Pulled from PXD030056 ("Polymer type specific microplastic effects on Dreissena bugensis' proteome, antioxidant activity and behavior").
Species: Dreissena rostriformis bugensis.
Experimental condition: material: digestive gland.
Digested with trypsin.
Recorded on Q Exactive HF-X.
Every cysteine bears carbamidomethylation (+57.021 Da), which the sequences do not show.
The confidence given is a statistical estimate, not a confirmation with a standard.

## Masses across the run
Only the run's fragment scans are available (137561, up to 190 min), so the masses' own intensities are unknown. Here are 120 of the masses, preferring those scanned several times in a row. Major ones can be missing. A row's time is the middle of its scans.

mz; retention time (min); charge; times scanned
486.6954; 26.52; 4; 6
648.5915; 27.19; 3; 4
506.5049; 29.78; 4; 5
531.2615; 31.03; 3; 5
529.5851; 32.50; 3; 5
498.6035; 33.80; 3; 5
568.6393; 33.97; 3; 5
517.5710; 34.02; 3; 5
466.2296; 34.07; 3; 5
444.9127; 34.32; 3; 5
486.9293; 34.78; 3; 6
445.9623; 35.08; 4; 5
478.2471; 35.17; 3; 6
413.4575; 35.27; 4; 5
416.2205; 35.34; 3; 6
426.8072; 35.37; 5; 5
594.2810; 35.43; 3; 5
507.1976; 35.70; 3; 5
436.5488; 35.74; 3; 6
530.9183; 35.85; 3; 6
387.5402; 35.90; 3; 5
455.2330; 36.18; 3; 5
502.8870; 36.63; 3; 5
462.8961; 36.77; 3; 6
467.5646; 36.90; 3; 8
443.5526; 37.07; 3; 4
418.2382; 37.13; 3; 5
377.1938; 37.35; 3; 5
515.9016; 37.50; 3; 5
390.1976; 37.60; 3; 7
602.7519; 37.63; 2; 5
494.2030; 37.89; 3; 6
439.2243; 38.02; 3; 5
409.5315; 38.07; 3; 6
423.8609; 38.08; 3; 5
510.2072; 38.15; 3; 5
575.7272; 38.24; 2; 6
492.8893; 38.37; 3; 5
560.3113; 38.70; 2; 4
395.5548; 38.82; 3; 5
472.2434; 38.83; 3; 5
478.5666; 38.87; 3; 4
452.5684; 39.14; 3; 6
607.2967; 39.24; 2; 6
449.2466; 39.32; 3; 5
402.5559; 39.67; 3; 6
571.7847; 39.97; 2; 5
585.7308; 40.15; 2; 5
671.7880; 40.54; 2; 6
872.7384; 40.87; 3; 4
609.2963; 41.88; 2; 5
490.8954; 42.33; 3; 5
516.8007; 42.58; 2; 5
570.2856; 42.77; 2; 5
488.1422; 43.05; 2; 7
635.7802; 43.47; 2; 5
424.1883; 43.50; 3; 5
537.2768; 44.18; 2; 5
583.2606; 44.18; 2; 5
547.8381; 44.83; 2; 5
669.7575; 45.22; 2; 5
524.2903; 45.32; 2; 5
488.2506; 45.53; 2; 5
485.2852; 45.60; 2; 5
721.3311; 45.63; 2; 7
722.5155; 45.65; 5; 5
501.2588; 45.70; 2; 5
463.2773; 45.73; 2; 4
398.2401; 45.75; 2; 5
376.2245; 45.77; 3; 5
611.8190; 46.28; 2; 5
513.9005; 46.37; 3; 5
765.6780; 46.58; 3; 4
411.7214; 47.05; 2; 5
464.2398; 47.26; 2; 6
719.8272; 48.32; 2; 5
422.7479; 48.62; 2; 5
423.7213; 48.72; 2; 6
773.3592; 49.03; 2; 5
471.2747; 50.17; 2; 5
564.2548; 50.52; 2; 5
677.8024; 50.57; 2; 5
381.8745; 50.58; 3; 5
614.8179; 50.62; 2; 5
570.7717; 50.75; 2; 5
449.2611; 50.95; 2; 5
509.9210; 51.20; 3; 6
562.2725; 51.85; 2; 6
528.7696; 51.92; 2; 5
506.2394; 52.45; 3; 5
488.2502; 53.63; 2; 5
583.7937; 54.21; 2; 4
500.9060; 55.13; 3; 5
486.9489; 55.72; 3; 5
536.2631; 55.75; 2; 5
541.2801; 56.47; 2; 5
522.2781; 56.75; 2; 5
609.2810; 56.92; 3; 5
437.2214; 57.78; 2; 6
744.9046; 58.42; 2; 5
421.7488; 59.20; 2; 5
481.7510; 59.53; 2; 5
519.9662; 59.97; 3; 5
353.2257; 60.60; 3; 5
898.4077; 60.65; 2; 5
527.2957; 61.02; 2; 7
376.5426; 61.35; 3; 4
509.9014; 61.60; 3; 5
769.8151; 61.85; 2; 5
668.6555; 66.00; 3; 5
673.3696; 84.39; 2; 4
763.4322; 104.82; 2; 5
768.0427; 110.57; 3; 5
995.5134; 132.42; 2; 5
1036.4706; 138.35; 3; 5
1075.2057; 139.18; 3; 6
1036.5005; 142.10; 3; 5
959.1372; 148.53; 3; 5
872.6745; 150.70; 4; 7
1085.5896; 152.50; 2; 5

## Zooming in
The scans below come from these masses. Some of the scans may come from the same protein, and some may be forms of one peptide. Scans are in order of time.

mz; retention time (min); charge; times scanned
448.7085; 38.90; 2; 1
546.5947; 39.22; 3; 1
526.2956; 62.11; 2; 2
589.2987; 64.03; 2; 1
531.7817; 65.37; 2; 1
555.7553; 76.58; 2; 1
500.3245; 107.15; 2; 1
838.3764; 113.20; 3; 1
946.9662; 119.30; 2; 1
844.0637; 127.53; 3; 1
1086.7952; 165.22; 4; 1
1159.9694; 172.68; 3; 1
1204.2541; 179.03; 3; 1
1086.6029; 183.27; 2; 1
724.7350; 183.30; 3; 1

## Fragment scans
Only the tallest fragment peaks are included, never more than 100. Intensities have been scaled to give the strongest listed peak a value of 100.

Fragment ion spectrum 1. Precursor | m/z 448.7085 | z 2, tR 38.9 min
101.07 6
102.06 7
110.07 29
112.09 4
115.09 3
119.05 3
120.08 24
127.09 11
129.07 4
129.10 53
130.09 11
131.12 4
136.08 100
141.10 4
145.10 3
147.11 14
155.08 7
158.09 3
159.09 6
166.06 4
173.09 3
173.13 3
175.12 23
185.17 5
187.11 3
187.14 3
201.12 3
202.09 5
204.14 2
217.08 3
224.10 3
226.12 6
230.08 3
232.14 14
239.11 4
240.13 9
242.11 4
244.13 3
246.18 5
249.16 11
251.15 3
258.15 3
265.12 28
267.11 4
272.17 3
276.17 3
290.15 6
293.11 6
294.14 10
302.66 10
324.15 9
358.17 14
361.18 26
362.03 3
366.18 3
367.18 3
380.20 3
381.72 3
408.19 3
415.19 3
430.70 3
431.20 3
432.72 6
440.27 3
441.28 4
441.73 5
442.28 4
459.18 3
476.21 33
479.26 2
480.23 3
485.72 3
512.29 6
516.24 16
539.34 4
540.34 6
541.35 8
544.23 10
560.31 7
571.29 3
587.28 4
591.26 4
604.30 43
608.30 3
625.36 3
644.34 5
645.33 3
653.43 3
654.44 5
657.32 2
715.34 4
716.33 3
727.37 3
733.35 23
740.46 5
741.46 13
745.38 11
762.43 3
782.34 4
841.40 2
Best candidate: KEYDEGR, moderate
Source protein: alpha-1,2-Mannosidase (DPMN_137056, A0A9D4JG41, Dreissena polymorpha), if the peptide is right
Marked peaks:
- 136.08: Y immonium
- 476.21: y4
- 361.18: y3
- 175.12: y1
- 232.14: y2
- 240.13: b2-H2O
- 102.06: E immonium
- 112.09: R-NH3 immonium
- 158.09: y1-NH3
- 258.15: b2
- 459.18: y4-NH3

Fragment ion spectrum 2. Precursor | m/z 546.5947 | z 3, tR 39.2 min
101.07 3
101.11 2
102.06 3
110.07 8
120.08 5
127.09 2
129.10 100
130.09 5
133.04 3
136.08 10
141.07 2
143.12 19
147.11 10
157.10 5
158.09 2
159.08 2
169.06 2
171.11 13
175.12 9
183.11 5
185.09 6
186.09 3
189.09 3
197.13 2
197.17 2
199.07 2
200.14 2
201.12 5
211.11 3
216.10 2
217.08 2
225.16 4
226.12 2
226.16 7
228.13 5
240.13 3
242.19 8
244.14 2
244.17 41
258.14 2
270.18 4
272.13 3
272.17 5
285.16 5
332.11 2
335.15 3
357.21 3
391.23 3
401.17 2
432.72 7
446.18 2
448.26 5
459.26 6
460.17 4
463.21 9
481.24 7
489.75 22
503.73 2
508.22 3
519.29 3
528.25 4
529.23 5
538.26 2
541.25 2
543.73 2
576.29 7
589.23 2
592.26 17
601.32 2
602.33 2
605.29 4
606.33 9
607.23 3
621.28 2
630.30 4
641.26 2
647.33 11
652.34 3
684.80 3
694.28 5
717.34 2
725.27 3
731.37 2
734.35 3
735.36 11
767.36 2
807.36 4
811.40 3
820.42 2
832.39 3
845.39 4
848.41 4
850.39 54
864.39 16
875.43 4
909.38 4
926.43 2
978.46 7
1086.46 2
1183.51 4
Best candidate: GLVANPCDHQSPSQK, very high
Source protein: Polypeptide N-acetylgalactosaminyltransferase (DPMN_087757, A0A9D4QVT2, Dreissena polymorpha)
Marked peaks:
- 129.10: y1-H2O
- 143.12: a2
- 592.26: y10^2+
- 171.11: b2
- 147.11: y1
- 242.19: a3
- 110.07: H immonium
- 459.26: y4
- 130.09: y1-NH3
- 270.18: b3
- 1183.51: y10
- 684.80: y12^2+
- 811.40: y7
- 133.04: C(cam) immonium
- 101.07: Q immonium
- 258.14: y2-NH3
- 926.43: y8
- 1086.46: y9
- 543.73: y9^2+
- 101.11: K immonium
Likely interfering peptide: LNGCAIQCR [z=2] - y1 175.12, b2 228.13, b3 285.16, y2 335.15, y3 463.21, y4 576.29, y5 647.33, y6 807.36

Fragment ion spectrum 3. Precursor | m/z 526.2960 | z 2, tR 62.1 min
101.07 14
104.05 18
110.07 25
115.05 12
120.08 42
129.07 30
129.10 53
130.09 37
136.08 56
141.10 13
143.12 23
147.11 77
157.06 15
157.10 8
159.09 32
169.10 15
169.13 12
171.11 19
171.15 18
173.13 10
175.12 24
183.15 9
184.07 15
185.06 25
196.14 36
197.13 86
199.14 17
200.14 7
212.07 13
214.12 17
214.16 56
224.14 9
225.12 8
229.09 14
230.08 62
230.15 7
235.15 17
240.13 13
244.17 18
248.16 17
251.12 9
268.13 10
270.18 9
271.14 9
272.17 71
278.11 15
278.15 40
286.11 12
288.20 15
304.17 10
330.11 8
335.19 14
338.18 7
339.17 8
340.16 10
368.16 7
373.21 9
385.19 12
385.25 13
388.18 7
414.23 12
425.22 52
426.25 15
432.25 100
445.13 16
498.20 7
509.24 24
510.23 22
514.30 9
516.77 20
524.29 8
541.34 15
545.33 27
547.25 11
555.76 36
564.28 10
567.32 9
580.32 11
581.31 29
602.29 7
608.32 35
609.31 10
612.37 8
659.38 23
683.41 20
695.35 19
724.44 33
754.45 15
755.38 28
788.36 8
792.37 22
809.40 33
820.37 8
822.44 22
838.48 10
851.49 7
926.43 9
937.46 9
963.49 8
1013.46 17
Best candidate: VNNPIEPIR, high
Source protein: Polypeptide N-acetylgalactosaminyltransferase (DPMN_087757, A0A9D4QVT2, Dreissena polymorpha)
Marked peaks:
- 425.22: b4
- 724.44: y6
- 175.12: y1
- 214.12: b2
- 288.20: y2
- 385.25: y3
- 838.48: y7
- 514.30: y4

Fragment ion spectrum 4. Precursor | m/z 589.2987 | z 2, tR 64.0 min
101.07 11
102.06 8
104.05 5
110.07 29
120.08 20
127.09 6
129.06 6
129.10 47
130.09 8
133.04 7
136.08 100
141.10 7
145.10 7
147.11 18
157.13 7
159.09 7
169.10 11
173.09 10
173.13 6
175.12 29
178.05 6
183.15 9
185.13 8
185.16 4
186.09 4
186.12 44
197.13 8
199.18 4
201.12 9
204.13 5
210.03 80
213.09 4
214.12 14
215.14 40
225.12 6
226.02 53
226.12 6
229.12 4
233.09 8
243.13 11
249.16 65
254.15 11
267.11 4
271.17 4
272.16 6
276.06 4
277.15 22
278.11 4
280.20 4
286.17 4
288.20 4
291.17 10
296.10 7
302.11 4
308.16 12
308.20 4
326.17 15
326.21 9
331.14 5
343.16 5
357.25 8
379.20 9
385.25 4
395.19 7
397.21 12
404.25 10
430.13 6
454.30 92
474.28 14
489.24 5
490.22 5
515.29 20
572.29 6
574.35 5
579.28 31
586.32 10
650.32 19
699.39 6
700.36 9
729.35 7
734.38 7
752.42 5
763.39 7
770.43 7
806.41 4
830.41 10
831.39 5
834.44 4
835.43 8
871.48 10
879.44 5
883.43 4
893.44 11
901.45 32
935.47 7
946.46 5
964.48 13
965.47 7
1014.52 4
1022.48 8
Best candidate: YLATCDPPIK, very high
Source protein: Nuclear protein localization protein 4 homolog (DPMN_026873, A0A9D4LU73, Dreissena polymorpha)
Marked peaks:
- 136.08: Y immonium
- 454.30: y4
- 249.16: a2
- 129.10: y1-H2O
- 901.45: y8
- 277.15: b2
- 147.11: y1
- 830.41: y7
- 130.09: y1-NH3
- 357.25: y3
- 133.04: C(cam) immonium
- 729.35: y6
- 286.17: int. LAT
- 883.43: y8-H2O
- 1014.52: y9
- 308.20: int. PPI

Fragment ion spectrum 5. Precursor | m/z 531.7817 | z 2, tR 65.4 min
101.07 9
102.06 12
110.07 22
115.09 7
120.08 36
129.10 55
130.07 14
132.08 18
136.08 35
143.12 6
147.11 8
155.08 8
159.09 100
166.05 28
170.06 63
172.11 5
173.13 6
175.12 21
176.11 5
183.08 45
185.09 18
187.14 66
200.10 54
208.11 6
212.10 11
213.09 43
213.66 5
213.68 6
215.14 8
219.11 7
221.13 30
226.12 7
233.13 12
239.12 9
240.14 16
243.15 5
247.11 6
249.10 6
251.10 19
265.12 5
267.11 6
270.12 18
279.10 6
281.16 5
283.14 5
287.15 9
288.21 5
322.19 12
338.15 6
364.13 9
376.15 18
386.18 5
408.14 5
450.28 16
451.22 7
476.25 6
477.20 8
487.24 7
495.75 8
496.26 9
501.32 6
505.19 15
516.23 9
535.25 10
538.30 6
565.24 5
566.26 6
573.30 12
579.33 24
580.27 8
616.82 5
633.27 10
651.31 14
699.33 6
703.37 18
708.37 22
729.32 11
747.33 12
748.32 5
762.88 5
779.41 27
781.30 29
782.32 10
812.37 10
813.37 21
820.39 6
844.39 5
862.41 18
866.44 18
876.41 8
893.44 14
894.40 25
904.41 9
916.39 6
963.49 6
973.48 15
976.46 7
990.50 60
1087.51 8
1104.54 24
Best candidate: VPYSDVNLR, high
Source protein: alpha-1,2-Mannosidase (DPMN_137056, A0A9D4JG41, Dreissena polymorpha)
Marked peaks:
- 136.08: Y immonium
- 175.12: y1
- 703.37: y6
- 866.44: y7
- 963.49: y8
- 501.32: y4
- 288.21: y2

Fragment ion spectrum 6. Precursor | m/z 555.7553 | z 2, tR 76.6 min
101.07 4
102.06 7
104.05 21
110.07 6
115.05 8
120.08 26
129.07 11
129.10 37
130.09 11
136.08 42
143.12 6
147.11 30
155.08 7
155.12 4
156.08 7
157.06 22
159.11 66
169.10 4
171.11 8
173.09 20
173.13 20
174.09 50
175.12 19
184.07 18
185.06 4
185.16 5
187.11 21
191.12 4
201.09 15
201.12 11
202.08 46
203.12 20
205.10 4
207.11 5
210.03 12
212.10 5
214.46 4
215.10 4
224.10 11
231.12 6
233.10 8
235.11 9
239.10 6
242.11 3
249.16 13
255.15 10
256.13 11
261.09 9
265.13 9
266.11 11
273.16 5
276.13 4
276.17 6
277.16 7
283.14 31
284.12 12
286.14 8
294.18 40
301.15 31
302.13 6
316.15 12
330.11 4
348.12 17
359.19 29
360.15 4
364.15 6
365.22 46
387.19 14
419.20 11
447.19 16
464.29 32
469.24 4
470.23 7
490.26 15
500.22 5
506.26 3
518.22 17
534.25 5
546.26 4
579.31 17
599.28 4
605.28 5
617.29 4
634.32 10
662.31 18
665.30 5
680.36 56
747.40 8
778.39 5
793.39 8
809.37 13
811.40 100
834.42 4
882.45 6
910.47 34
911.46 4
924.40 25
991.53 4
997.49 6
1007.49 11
Best candidate: SVDFGDISDR, very high
Source protein: Polypeptide N-acetylgalactosaminyltransferase (DPMN_087757, A0A9D4QVT2, Dreissena polymorpha)
Marked peaks:
- 159.11: a2
- 120.08: F immonium
- 924.40: y8
- 187.11: b2
- 175.12: y1
- 662.31: y6
- 490.26: y4
- 809.37: y7
- 284.12: b3-H2O
- 302.13: b3
- 605.28: y5
- 360.15: y3-NH3
- 169.10: b2-H2O
Likely interfering peptide: NSVMTDVAFK [z=2] - y1 147.11, b2 202.08, y2 294.18, b3 301.15, y3 365.22, y4 464.29, y5 579.31, y6 680.36, y7 811.40, y8 910.47, y9 997.49

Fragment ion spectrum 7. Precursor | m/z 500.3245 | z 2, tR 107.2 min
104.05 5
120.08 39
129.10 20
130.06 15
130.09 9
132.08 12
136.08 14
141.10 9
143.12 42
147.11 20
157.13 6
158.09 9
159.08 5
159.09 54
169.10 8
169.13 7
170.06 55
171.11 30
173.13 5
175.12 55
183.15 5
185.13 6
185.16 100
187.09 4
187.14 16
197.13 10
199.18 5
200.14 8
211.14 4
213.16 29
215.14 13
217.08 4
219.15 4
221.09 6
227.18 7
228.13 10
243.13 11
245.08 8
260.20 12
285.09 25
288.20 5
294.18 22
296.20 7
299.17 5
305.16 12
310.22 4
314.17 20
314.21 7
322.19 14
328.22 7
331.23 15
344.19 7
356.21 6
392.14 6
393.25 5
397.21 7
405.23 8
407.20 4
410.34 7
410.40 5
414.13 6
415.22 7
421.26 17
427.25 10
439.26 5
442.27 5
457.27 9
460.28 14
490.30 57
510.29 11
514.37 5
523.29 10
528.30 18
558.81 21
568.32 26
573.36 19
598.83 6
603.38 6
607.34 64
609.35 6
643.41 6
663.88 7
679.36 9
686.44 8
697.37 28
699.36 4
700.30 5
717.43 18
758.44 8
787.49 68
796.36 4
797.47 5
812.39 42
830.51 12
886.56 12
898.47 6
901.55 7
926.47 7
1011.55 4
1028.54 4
Best candidate: IVTLLEAIK, very high
Source protein: Nuclear protein localization protein 4 homolog (DPMN_026873, A0A9D4LU73, Dreissena polymorpha)
Marked peaks:
- 185.16: a2
- 787.49: y7
- 213.16: b2
- 147.11: y1
- 129.10: y1-H2O
- 314.17: int. LEA
- 573.36: y5
- 331.23: y3
- 460.28: y4
- 260.20: y2
- 886.56: y8
- 427.25: int. LLEA
- 130.09: y1-NH3
- 457.27: int. TLLE
- 686.44: y6
- 296.20: b3-H2O
- 328.22: int. TLL
- 314.21: b3
- 442.27: y4-H2O

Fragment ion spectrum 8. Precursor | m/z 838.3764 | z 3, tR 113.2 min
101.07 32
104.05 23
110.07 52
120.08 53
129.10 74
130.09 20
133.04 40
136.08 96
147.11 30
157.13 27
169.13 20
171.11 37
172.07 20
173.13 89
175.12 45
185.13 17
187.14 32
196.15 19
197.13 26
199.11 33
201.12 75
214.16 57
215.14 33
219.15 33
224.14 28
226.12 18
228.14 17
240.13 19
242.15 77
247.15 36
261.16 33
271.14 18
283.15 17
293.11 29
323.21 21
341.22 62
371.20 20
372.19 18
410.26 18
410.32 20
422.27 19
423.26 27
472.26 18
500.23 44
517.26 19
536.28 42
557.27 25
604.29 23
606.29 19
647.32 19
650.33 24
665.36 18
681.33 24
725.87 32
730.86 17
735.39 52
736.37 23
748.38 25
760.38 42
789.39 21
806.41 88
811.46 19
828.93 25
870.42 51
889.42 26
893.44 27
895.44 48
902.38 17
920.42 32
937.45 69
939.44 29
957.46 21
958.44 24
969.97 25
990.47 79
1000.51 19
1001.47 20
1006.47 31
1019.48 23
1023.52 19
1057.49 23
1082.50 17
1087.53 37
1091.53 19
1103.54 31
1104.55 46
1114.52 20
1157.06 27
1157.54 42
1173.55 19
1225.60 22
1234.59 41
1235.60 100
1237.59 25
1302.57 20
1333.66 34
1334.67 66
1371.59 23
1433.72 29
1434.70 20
Best candidate: GNVDSHFLSAEECIM[+15.9949]AAQFQNK with an M+1 precursor, high
Source protein: Nuclear protein localization protein 4 homolog (DPMN_026873, A0A9D4LU73, Dreissena polymorpha)
Marked peaks:
- 806.41: y7
- 129.10: y1-H2O
- 120.08: F immonium
- 110.07: H immonium
- 735.39: y6
- 870.42: b8
- 1157.54: b11
- 536.28: y4
- 133.04: C(cam) immonium
- 261.16: y2
- 101.07: Q immonium
- 147.11: y1
- 939.44: b9-H2O
- 104.05: M immonium
- 789.39: y7-NH3
- 957.46: b9
- 130.09: y1-NH3
- 172.07: b2
- 647.32: y5-NH3
- 271.14: b3
- 372.19: y3-NH3

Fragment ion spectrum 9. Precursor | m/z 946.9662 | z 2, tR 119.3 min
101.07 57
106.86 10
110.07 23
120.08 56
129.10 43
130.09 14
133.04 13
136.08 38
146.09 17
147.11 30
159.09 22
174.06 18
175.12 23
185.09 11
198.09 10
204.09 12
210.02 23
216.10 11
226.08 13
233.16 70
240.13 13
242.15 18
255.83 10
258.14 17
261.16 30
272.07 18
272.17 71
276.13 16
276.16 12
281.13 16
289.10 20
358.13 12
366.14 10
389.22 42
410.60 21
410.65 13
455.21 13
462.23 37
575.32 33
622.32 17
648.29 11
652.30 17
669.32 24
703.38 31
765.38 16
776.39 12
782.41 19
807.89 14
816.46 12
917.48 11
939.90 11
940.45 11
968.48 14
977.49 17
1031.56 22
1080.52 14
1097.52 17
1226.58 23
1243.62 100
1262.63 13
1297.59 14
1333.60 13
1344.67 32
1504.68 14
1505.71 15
Best candidate: LFQCTPDNTLQLWEK, very high
Source protein: Polypeptide N-acetylgalactosaminyltransferase (DPMN_087757, A0A9D4QVT2, Dreissena polymorpha)
Marked peaks:
- 1243.62: y10
- 233.16: a2
- 101.07: Q immonium
- 120.08: F immonium
- 129.10: y1-H2O
- 389.22: b3
- 462.23: y3
- 575.32: y4
- 1344.67: y11
- 703.38: y5
- 261.16: b2
- 147.11: y1
- 669.32: int. PDNTLQ
- 1031.56: y8
- 159.09: W immonium
- 289.10: int. QC
- 242.15: int. LQ
- 622.32: y10^2+
- 258.14: y2-H2O
- 807.89: y13-H2O^2+
- 130.09: y1-NH3
- 133.04: C(cam) immonium
- 276.16: y2
- 816.46: y6
- 216.10: int. NT
- 198.09: int. NT-H2O

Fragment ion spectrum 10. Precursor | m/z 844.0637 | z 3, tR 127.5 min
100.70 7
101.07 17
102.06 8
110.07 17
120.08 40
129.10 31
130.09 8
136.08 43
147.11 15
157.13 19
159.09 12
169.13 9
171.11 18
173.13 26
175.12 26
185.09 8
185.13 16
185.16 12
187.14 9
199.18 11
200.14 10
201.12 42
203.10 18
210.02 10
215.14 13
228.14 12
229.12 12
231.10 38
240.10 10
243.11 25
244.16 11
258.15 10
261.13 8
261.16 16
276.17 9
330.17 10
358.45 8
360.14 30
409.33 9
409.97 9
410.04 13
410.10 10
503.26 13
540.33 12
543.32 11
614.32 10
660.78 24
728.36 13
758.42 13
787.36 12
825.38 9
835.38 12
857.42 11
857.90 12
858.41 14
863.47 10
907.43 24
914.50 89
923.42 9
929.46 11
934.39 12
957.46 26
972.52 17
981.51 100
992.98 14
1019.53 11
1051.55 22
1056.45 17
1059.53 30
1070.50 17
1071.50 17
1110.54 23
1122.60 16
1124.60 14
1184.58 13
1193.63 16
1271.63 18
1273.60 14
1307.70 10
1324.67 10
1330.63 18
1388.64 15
Best candidate: TEEWATVEEMMAAHGVQSPGLTR, very high
Source protein: Nuclear protein localization protein 4 homolog (DPMN_026873, A0A9D4LU73, Dreissena polymorpha)
Marked peaks:
- 914.50: y9
- 231.10: b2
- 360.14: b3
- 175.12: y1
- 957.46: y18^2+
- 1051.55: y10
- 203.10: a2
- 101.07: Q immonium
- 110.07: H immonium
- 1193.63: y12
- 1122.60: y11
- 992.98: y19^2+
- 728.36: y14^2+
- 758.42: y7
- 159.09: W immonium
- 543.32: y5
- 857.42: y16^2+
- 1324.67: y13
- 276.17: y2
- 102.06: E immonium

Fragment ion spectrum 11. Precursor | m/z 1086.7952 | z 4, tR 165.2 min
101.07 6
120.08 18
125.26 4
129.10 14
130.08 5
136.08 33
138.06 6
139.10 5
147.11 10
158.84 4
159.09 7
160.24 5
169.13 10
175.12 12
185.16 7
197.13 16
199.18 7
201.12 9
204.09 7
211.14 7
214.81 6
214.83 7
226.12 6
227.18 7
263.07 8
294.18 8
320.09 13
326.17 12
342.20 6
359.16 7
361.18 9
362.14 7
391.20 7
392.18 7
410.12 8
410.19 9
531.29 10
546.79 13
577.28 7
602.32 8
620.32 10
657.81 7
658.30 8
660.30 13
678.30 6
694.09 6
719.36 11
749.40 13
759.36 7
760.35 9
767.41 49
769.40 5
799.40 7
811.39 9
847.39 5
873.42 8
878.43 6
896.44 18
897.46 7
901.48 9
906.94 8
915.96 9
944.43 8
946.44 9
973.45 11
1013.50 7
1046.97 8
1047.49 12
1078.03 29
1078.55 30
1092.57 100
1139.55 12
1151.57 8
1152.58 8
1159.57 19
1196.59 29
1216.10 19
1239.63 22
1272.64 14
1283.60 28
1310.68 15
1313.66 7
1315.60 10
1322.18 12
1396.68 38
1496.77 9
Best candidate: DKDEYGNEVTQLARPLPVEYLLVDM[+15.9949]GAAFPVEPQFTFK with an M+1 precursor, high
Source protein: Nuclear protein localization protein 4 homolog (DPMN_026873, A0A9D4LU73, Dreissena polymorpha)
Marked peaks:
- 1092.57: y9
- 767.41: y6
- 136.08: Y immonium
- 1078.03: b19^2+
- 1239.63: y10
- 1216.10: b21^2+
- 1159.57: b20^2+
- 896.44: y7
- 120.08: F immonium
- 197.13: int. PV
- 1310.68: y11
- 1272.64: b22^2+
- 129.10: y1-H2O
- 546.79: y9^2+
- 320.09: int. DM[+15.9949]G
- 749.40: y6-H2O
- 326.17: int. PVE
- 1322.18: b23^2+
- 169.13: int. PV-CO
- 147.11: y1
- 620.32: y10^2+
- 201.12: int. VT
- 263.07: int. DM[+15.9949]
- 294.18: y2
- 906.94: b16-NH3^2+
- 392.18: int. VEY
- 211.14: int. PL
- 199.18: int. LL-CO
- 1313.66: b23-NH3^2+
- 362.14: int. VDM[+15.9949]
- 359.16: b3
- 227.18: int. LL
- 226.12: b2-H2O
- 101.07: Q immonium
- 878.43: y7-H2O
- 130.08: y1-NH3

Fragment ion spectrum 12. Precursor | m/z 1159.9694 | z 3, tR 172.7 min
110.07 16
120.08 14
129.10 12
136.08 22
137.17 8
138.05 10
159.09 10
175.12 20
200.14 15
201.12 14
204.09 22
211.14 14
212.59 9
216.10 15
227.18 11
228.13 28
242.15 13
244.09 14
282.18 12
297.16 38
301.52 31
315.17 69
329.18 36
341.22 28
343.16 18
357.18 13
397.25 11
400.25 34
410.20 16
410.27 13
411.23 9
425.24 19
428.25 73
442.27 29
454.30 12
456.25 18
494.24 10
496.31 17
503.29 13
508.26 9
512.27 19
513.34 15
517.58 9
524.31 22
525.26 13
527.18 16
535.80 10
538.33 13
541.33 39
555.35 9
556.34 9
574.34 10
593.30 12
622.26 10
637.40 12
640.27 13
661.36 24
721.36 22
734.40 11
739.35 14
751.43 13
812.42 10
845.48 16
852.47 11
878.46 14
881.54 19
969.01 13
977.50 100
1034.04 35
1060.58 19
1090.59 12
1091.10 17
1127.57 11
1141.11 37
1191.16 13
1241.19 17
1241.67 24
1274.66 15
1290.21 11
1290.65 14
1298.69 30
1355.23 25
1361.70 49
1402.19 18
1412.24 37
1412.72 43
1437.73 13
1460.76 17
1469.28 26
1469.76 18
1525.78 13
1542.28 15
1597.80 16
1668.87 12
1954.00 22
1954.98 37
Best candidate: not identified

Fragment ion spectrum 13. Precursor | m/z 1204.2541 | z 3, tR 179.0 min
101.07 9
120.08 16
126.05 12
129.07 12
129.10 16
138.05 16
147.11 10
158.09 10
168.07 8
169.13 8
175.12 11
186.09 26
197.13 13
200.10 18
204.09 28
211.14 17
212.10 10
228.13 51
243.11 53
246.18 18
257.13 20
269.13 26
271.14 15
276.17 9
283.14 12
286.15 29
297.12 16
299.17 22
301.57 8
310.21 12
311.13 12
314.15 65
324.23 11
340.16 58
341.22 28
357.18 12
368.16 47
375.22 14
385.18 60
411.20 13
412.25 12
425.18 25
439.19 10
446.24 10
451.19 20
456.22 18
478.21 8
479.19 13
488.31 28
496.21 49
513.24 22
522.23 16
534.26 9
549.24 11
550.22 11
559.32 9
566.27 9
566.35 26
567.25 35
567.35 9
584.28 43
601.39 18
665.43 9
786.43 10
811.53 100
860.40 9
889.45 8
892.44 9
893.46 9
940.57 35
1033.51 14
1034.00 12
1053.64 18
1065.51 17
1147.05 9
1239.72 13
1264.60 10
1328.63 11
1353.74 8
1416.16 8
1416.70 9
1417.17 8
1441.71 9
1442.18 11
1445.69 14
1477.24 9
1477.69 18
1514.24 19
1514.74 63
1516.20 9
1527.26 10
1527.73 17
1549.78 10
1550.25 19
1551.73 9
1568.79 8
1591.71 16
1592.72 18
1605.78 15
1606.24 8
Best candidate: GANAAQAPVLTFLDSHCECNTNWLEPLLLEVK, very high
Source protein: Polypeptide N-acetylgalactosaminyltransferase (DPMN_087757, A0A9D4QVT2, Dreissena polymorpha)
Marked peaks:
- 811.53: y7
- 314.15: b4
- 1514.74: y25^2+ iso1
- 385.18: b5
- 243.11: b3
- 496.21: b6-NH3
- 368.16: b5-NH3
- 584.28: b7
- 567.25: b7-NH3
- 940.57: y8
- 286.15: a4
- 488.31: y4
- 566.35: int. PLLLE
- 513.24: b6
- 257.13: int. ANA
- 1514.24: y25^2+
- 1053.64: y9
- 246.18: y2
- 601.39: y5
- 120.08: F immonium
- 297.12: b4-NH3
- 129.10: y1-H2O
- 271.14: int. AAQ
- 375.22: y3
- 1239.72: y10
- 310.21: int. PVL
- 129.07: b2
- 324.23: int. PLL
- 147.11: y1
- 1549.78: y26^2+
- 101.07: a2
- 566.27: b7-H2O
- 665.43: int. PLLLEV
- 1416.16: y23^2+
Likely interfering peptide: LNLAFVANLFNTYPALEKPDDM[+15.9949]EVELIEETR [z=3] - y1 175.12, b2 228.13, y2 276.17, b3 341.22, b4 412.25, b5 559.32, y10 1264.60, y13 1591.71

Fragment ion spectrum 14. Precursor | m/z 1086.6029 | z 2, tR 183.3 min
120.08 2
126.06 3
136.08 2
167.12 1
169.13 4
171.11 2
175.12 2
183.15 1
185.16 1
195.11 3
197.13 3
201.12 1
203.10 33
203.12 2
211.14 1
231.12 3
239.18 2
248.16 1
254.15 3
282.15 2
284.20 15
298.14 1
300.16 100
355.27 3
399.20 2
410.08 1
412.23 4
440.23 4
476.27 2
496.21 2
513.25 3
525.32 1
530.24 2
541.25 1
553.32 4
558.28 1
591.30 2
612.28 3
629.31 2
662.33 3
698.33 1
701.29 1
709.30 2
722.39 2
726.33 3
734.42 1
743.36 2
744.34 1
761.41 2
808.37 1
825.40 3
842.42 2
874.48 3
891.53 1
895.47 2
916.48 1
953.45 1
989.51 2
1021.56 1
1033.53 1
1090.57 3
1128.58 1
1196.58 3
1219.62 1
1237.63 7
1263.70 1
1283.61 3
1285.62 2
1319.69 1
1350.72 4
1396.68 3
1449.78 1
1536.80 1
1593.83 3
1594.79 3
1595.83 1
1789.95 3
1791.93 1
Best candidate: LGLVPVGWIFTDLVADDLTK, very high
Source protein: Nuclear protein localization protein 4 homolog (DPMN_026873, A0A9D4LU73, Dreissena polymorpha)
Marked peaks:
- 284.20: b3
- 1237.63: y11
- 1350.72: y12
- 1789.95: y16
- 1090.57: y10
- 662.33: y6
- 1593.83: y14
- 874.48: y8
- 120.08: F immonium
- 989.51: y9
- 476.27: y4
- 761.41: y7
- 591.30: y5
- 171.11: b2
- 895.47: y16^2+
- 1021.56: y19-NH3^2+
- 248.16: y2
- 1536.80: y13
- 1219.62: y11-H2O

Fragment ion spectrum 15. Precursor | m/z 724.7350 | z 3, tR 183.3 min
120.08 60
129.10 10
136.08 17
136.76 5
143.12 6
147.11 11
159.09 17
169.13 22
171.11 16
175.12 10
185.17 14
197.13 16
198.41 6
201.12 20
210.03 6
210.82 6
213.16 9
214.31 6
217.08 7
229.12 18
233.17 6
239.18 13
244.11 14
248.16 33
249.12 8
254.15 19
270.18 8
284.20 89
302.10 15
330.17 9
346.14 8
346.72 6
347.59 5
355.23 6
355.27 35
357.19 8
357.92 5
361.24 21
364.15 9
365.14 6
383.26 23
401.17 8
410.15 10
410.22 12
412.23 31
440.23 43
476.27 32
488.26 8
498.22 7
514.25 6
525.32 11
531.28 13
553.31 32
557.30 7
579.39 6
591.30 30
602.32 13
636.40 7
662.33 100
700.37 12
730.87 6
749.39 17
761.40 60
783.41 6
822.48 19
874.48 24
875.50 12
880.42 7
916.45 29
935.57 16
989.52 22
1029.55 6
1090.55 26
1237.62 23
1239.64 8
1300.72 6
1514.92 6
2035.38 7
The same neutral mass as scan 14, in a different charge state and at about the same time. Shared peaks include that scan's y4, y5, y6, y7, y8, y9, y10 and y11.
Best candidate: LGLVPVGWIFTDLVADDLTK, very high
Source protein: Nuclear protein localization protein 4 homolog (DPMN_026873, A0A9D4LU73, Dreissena polymorpha)
Marked peaks:
- 662.33: y6
- 284.20: b3
- 761.40: y7
- 120.08: F immonium
- 440.23: int. PVGW
- 355.27: a4
- 248.16: y2
- 553.31: int. PVGWI
- 476.27: y4
- 591.30: y5
- 1090.55: y10
- 874.48: y8
- 383.26: b4
- 1237.62: y11
- 989.52: y9
- 169.13: int. VP-CO
- 361.24: y3
- 201.12: int. DL-CO
- 254.15: int. PVG
- 822.48: b8
- 229.12: int. DL
- 159.09: W immonium
- 197.13: int. VP
- 171.11: b2
- 935.57: b9
- 302.10: int. ADD
- 185.17: int. LV-CO
- 244.11: int. GW
- 147.11: y1
- 129.10: y1-H2O
- 364.15: int. FTD
- 330.17: int. TDL
- 213.16: int. LV
- 249.12: int. FT
- 357.19: int. GWI
- 346.14: int. FTD-H2O
- 270.18: int. GLV
- 401.17: int. VADD
- 217.08: int. TD
- 636.40: b7
- 143.12: a2
- 579.39: b6

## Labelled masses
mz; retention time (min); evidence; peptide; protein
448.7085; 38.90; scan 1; KEYDEGR (uncertain); alpha-1,2-Mannosidase (A0A9D4JG41), if the peptide is right
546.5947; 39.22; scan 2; GLVANPCDHQSPSQK; Polypeptide N-acetylgalactosaminyltransferase (A0A9D4QVT2)
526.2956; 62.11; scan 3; VNNPIEPIR; Polypeptide N-acetylgalactosaminyltransferase (A0A9D4QVT2)
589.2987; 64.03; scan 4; YLATCDPPIK; Nuclear protein localization protein 4 homolog (A0A9D4LU73)
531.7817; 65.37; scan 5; VPYSDVNLR; alpha-1,2-Mannosidase (A0A9D4JG41)
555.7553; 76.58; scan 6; SVDFGDISDR; Polypeptide N-acetylgalactosaminyltransferase (A0A9D4QVT2)
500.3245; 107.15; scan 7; IVTLLEAIK; Nuclear protein localization protein 4 homolog (A0A9D4LU73)
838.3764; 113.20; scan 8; GNVDSHFLSAEECIM[+15.9949]AAQFQNK with an M+1 precursor; Nuclear protein localization protein 4 homolog (A0A9D4LU73)
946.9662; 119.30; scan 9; LFQCTPDNTLQLWEK; Polypeptide N-acetylgalactosaminyltransferase (A0A9D4QVT2)
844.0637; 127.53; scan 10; TEEWATVEEMMAAHGVQSPGLTR; Nuclear protein localization protein 4 homolog (A0A9D4LU73)
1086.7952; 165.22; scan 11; DKDEYGNEVTQLARPLPVEYLLVDM[+15.9949]GAAFPVEPQFTFK with an M+1 precursor; Nuclear protein localization protein 4 homolog (A0A9D4LU73)
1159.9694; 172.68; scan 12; not assigned; -
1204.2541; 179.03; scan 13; GANAAQAPVLTFLDSHCECNTNWLEPLLLEVK; Polypeptide N-acetylgalactosaminyltransferase (A0A9D4QVT2)
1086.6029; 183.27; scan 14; LGLVPVGWIFTDLVADDLTK; Nuclear protein localization protein 4 homolog (A0A9D4LU73)
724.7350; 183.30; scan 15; LGLVPVGWIFTDLVADDLTK; Nuclear protein localization protein 4 homolog (A0A9D4LU73)

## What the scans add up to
- Scans 2, 3, 6, 9 and 13: 5 peptides of Polypeptide N-acetylgalactosaminyltransferase (DPMN_087757, A0A9D4QVT2, Dreissena polymorpha). These scans cover residues 253-284, 336-344, 447-456, 552-566 and 591-605 of its 612 residues.
- Scans 4, 7, 8, 10, 11, 14 and 15: 6 peptides of Nuclear protein localization protein 4 homolog (DPMN_026873, A0A9D4LU73, Dreissena polymorpha). These scans cover residues 149-158, 301-320, 328-349, 427-464, 524-532 and 545-567 of its 614 residues.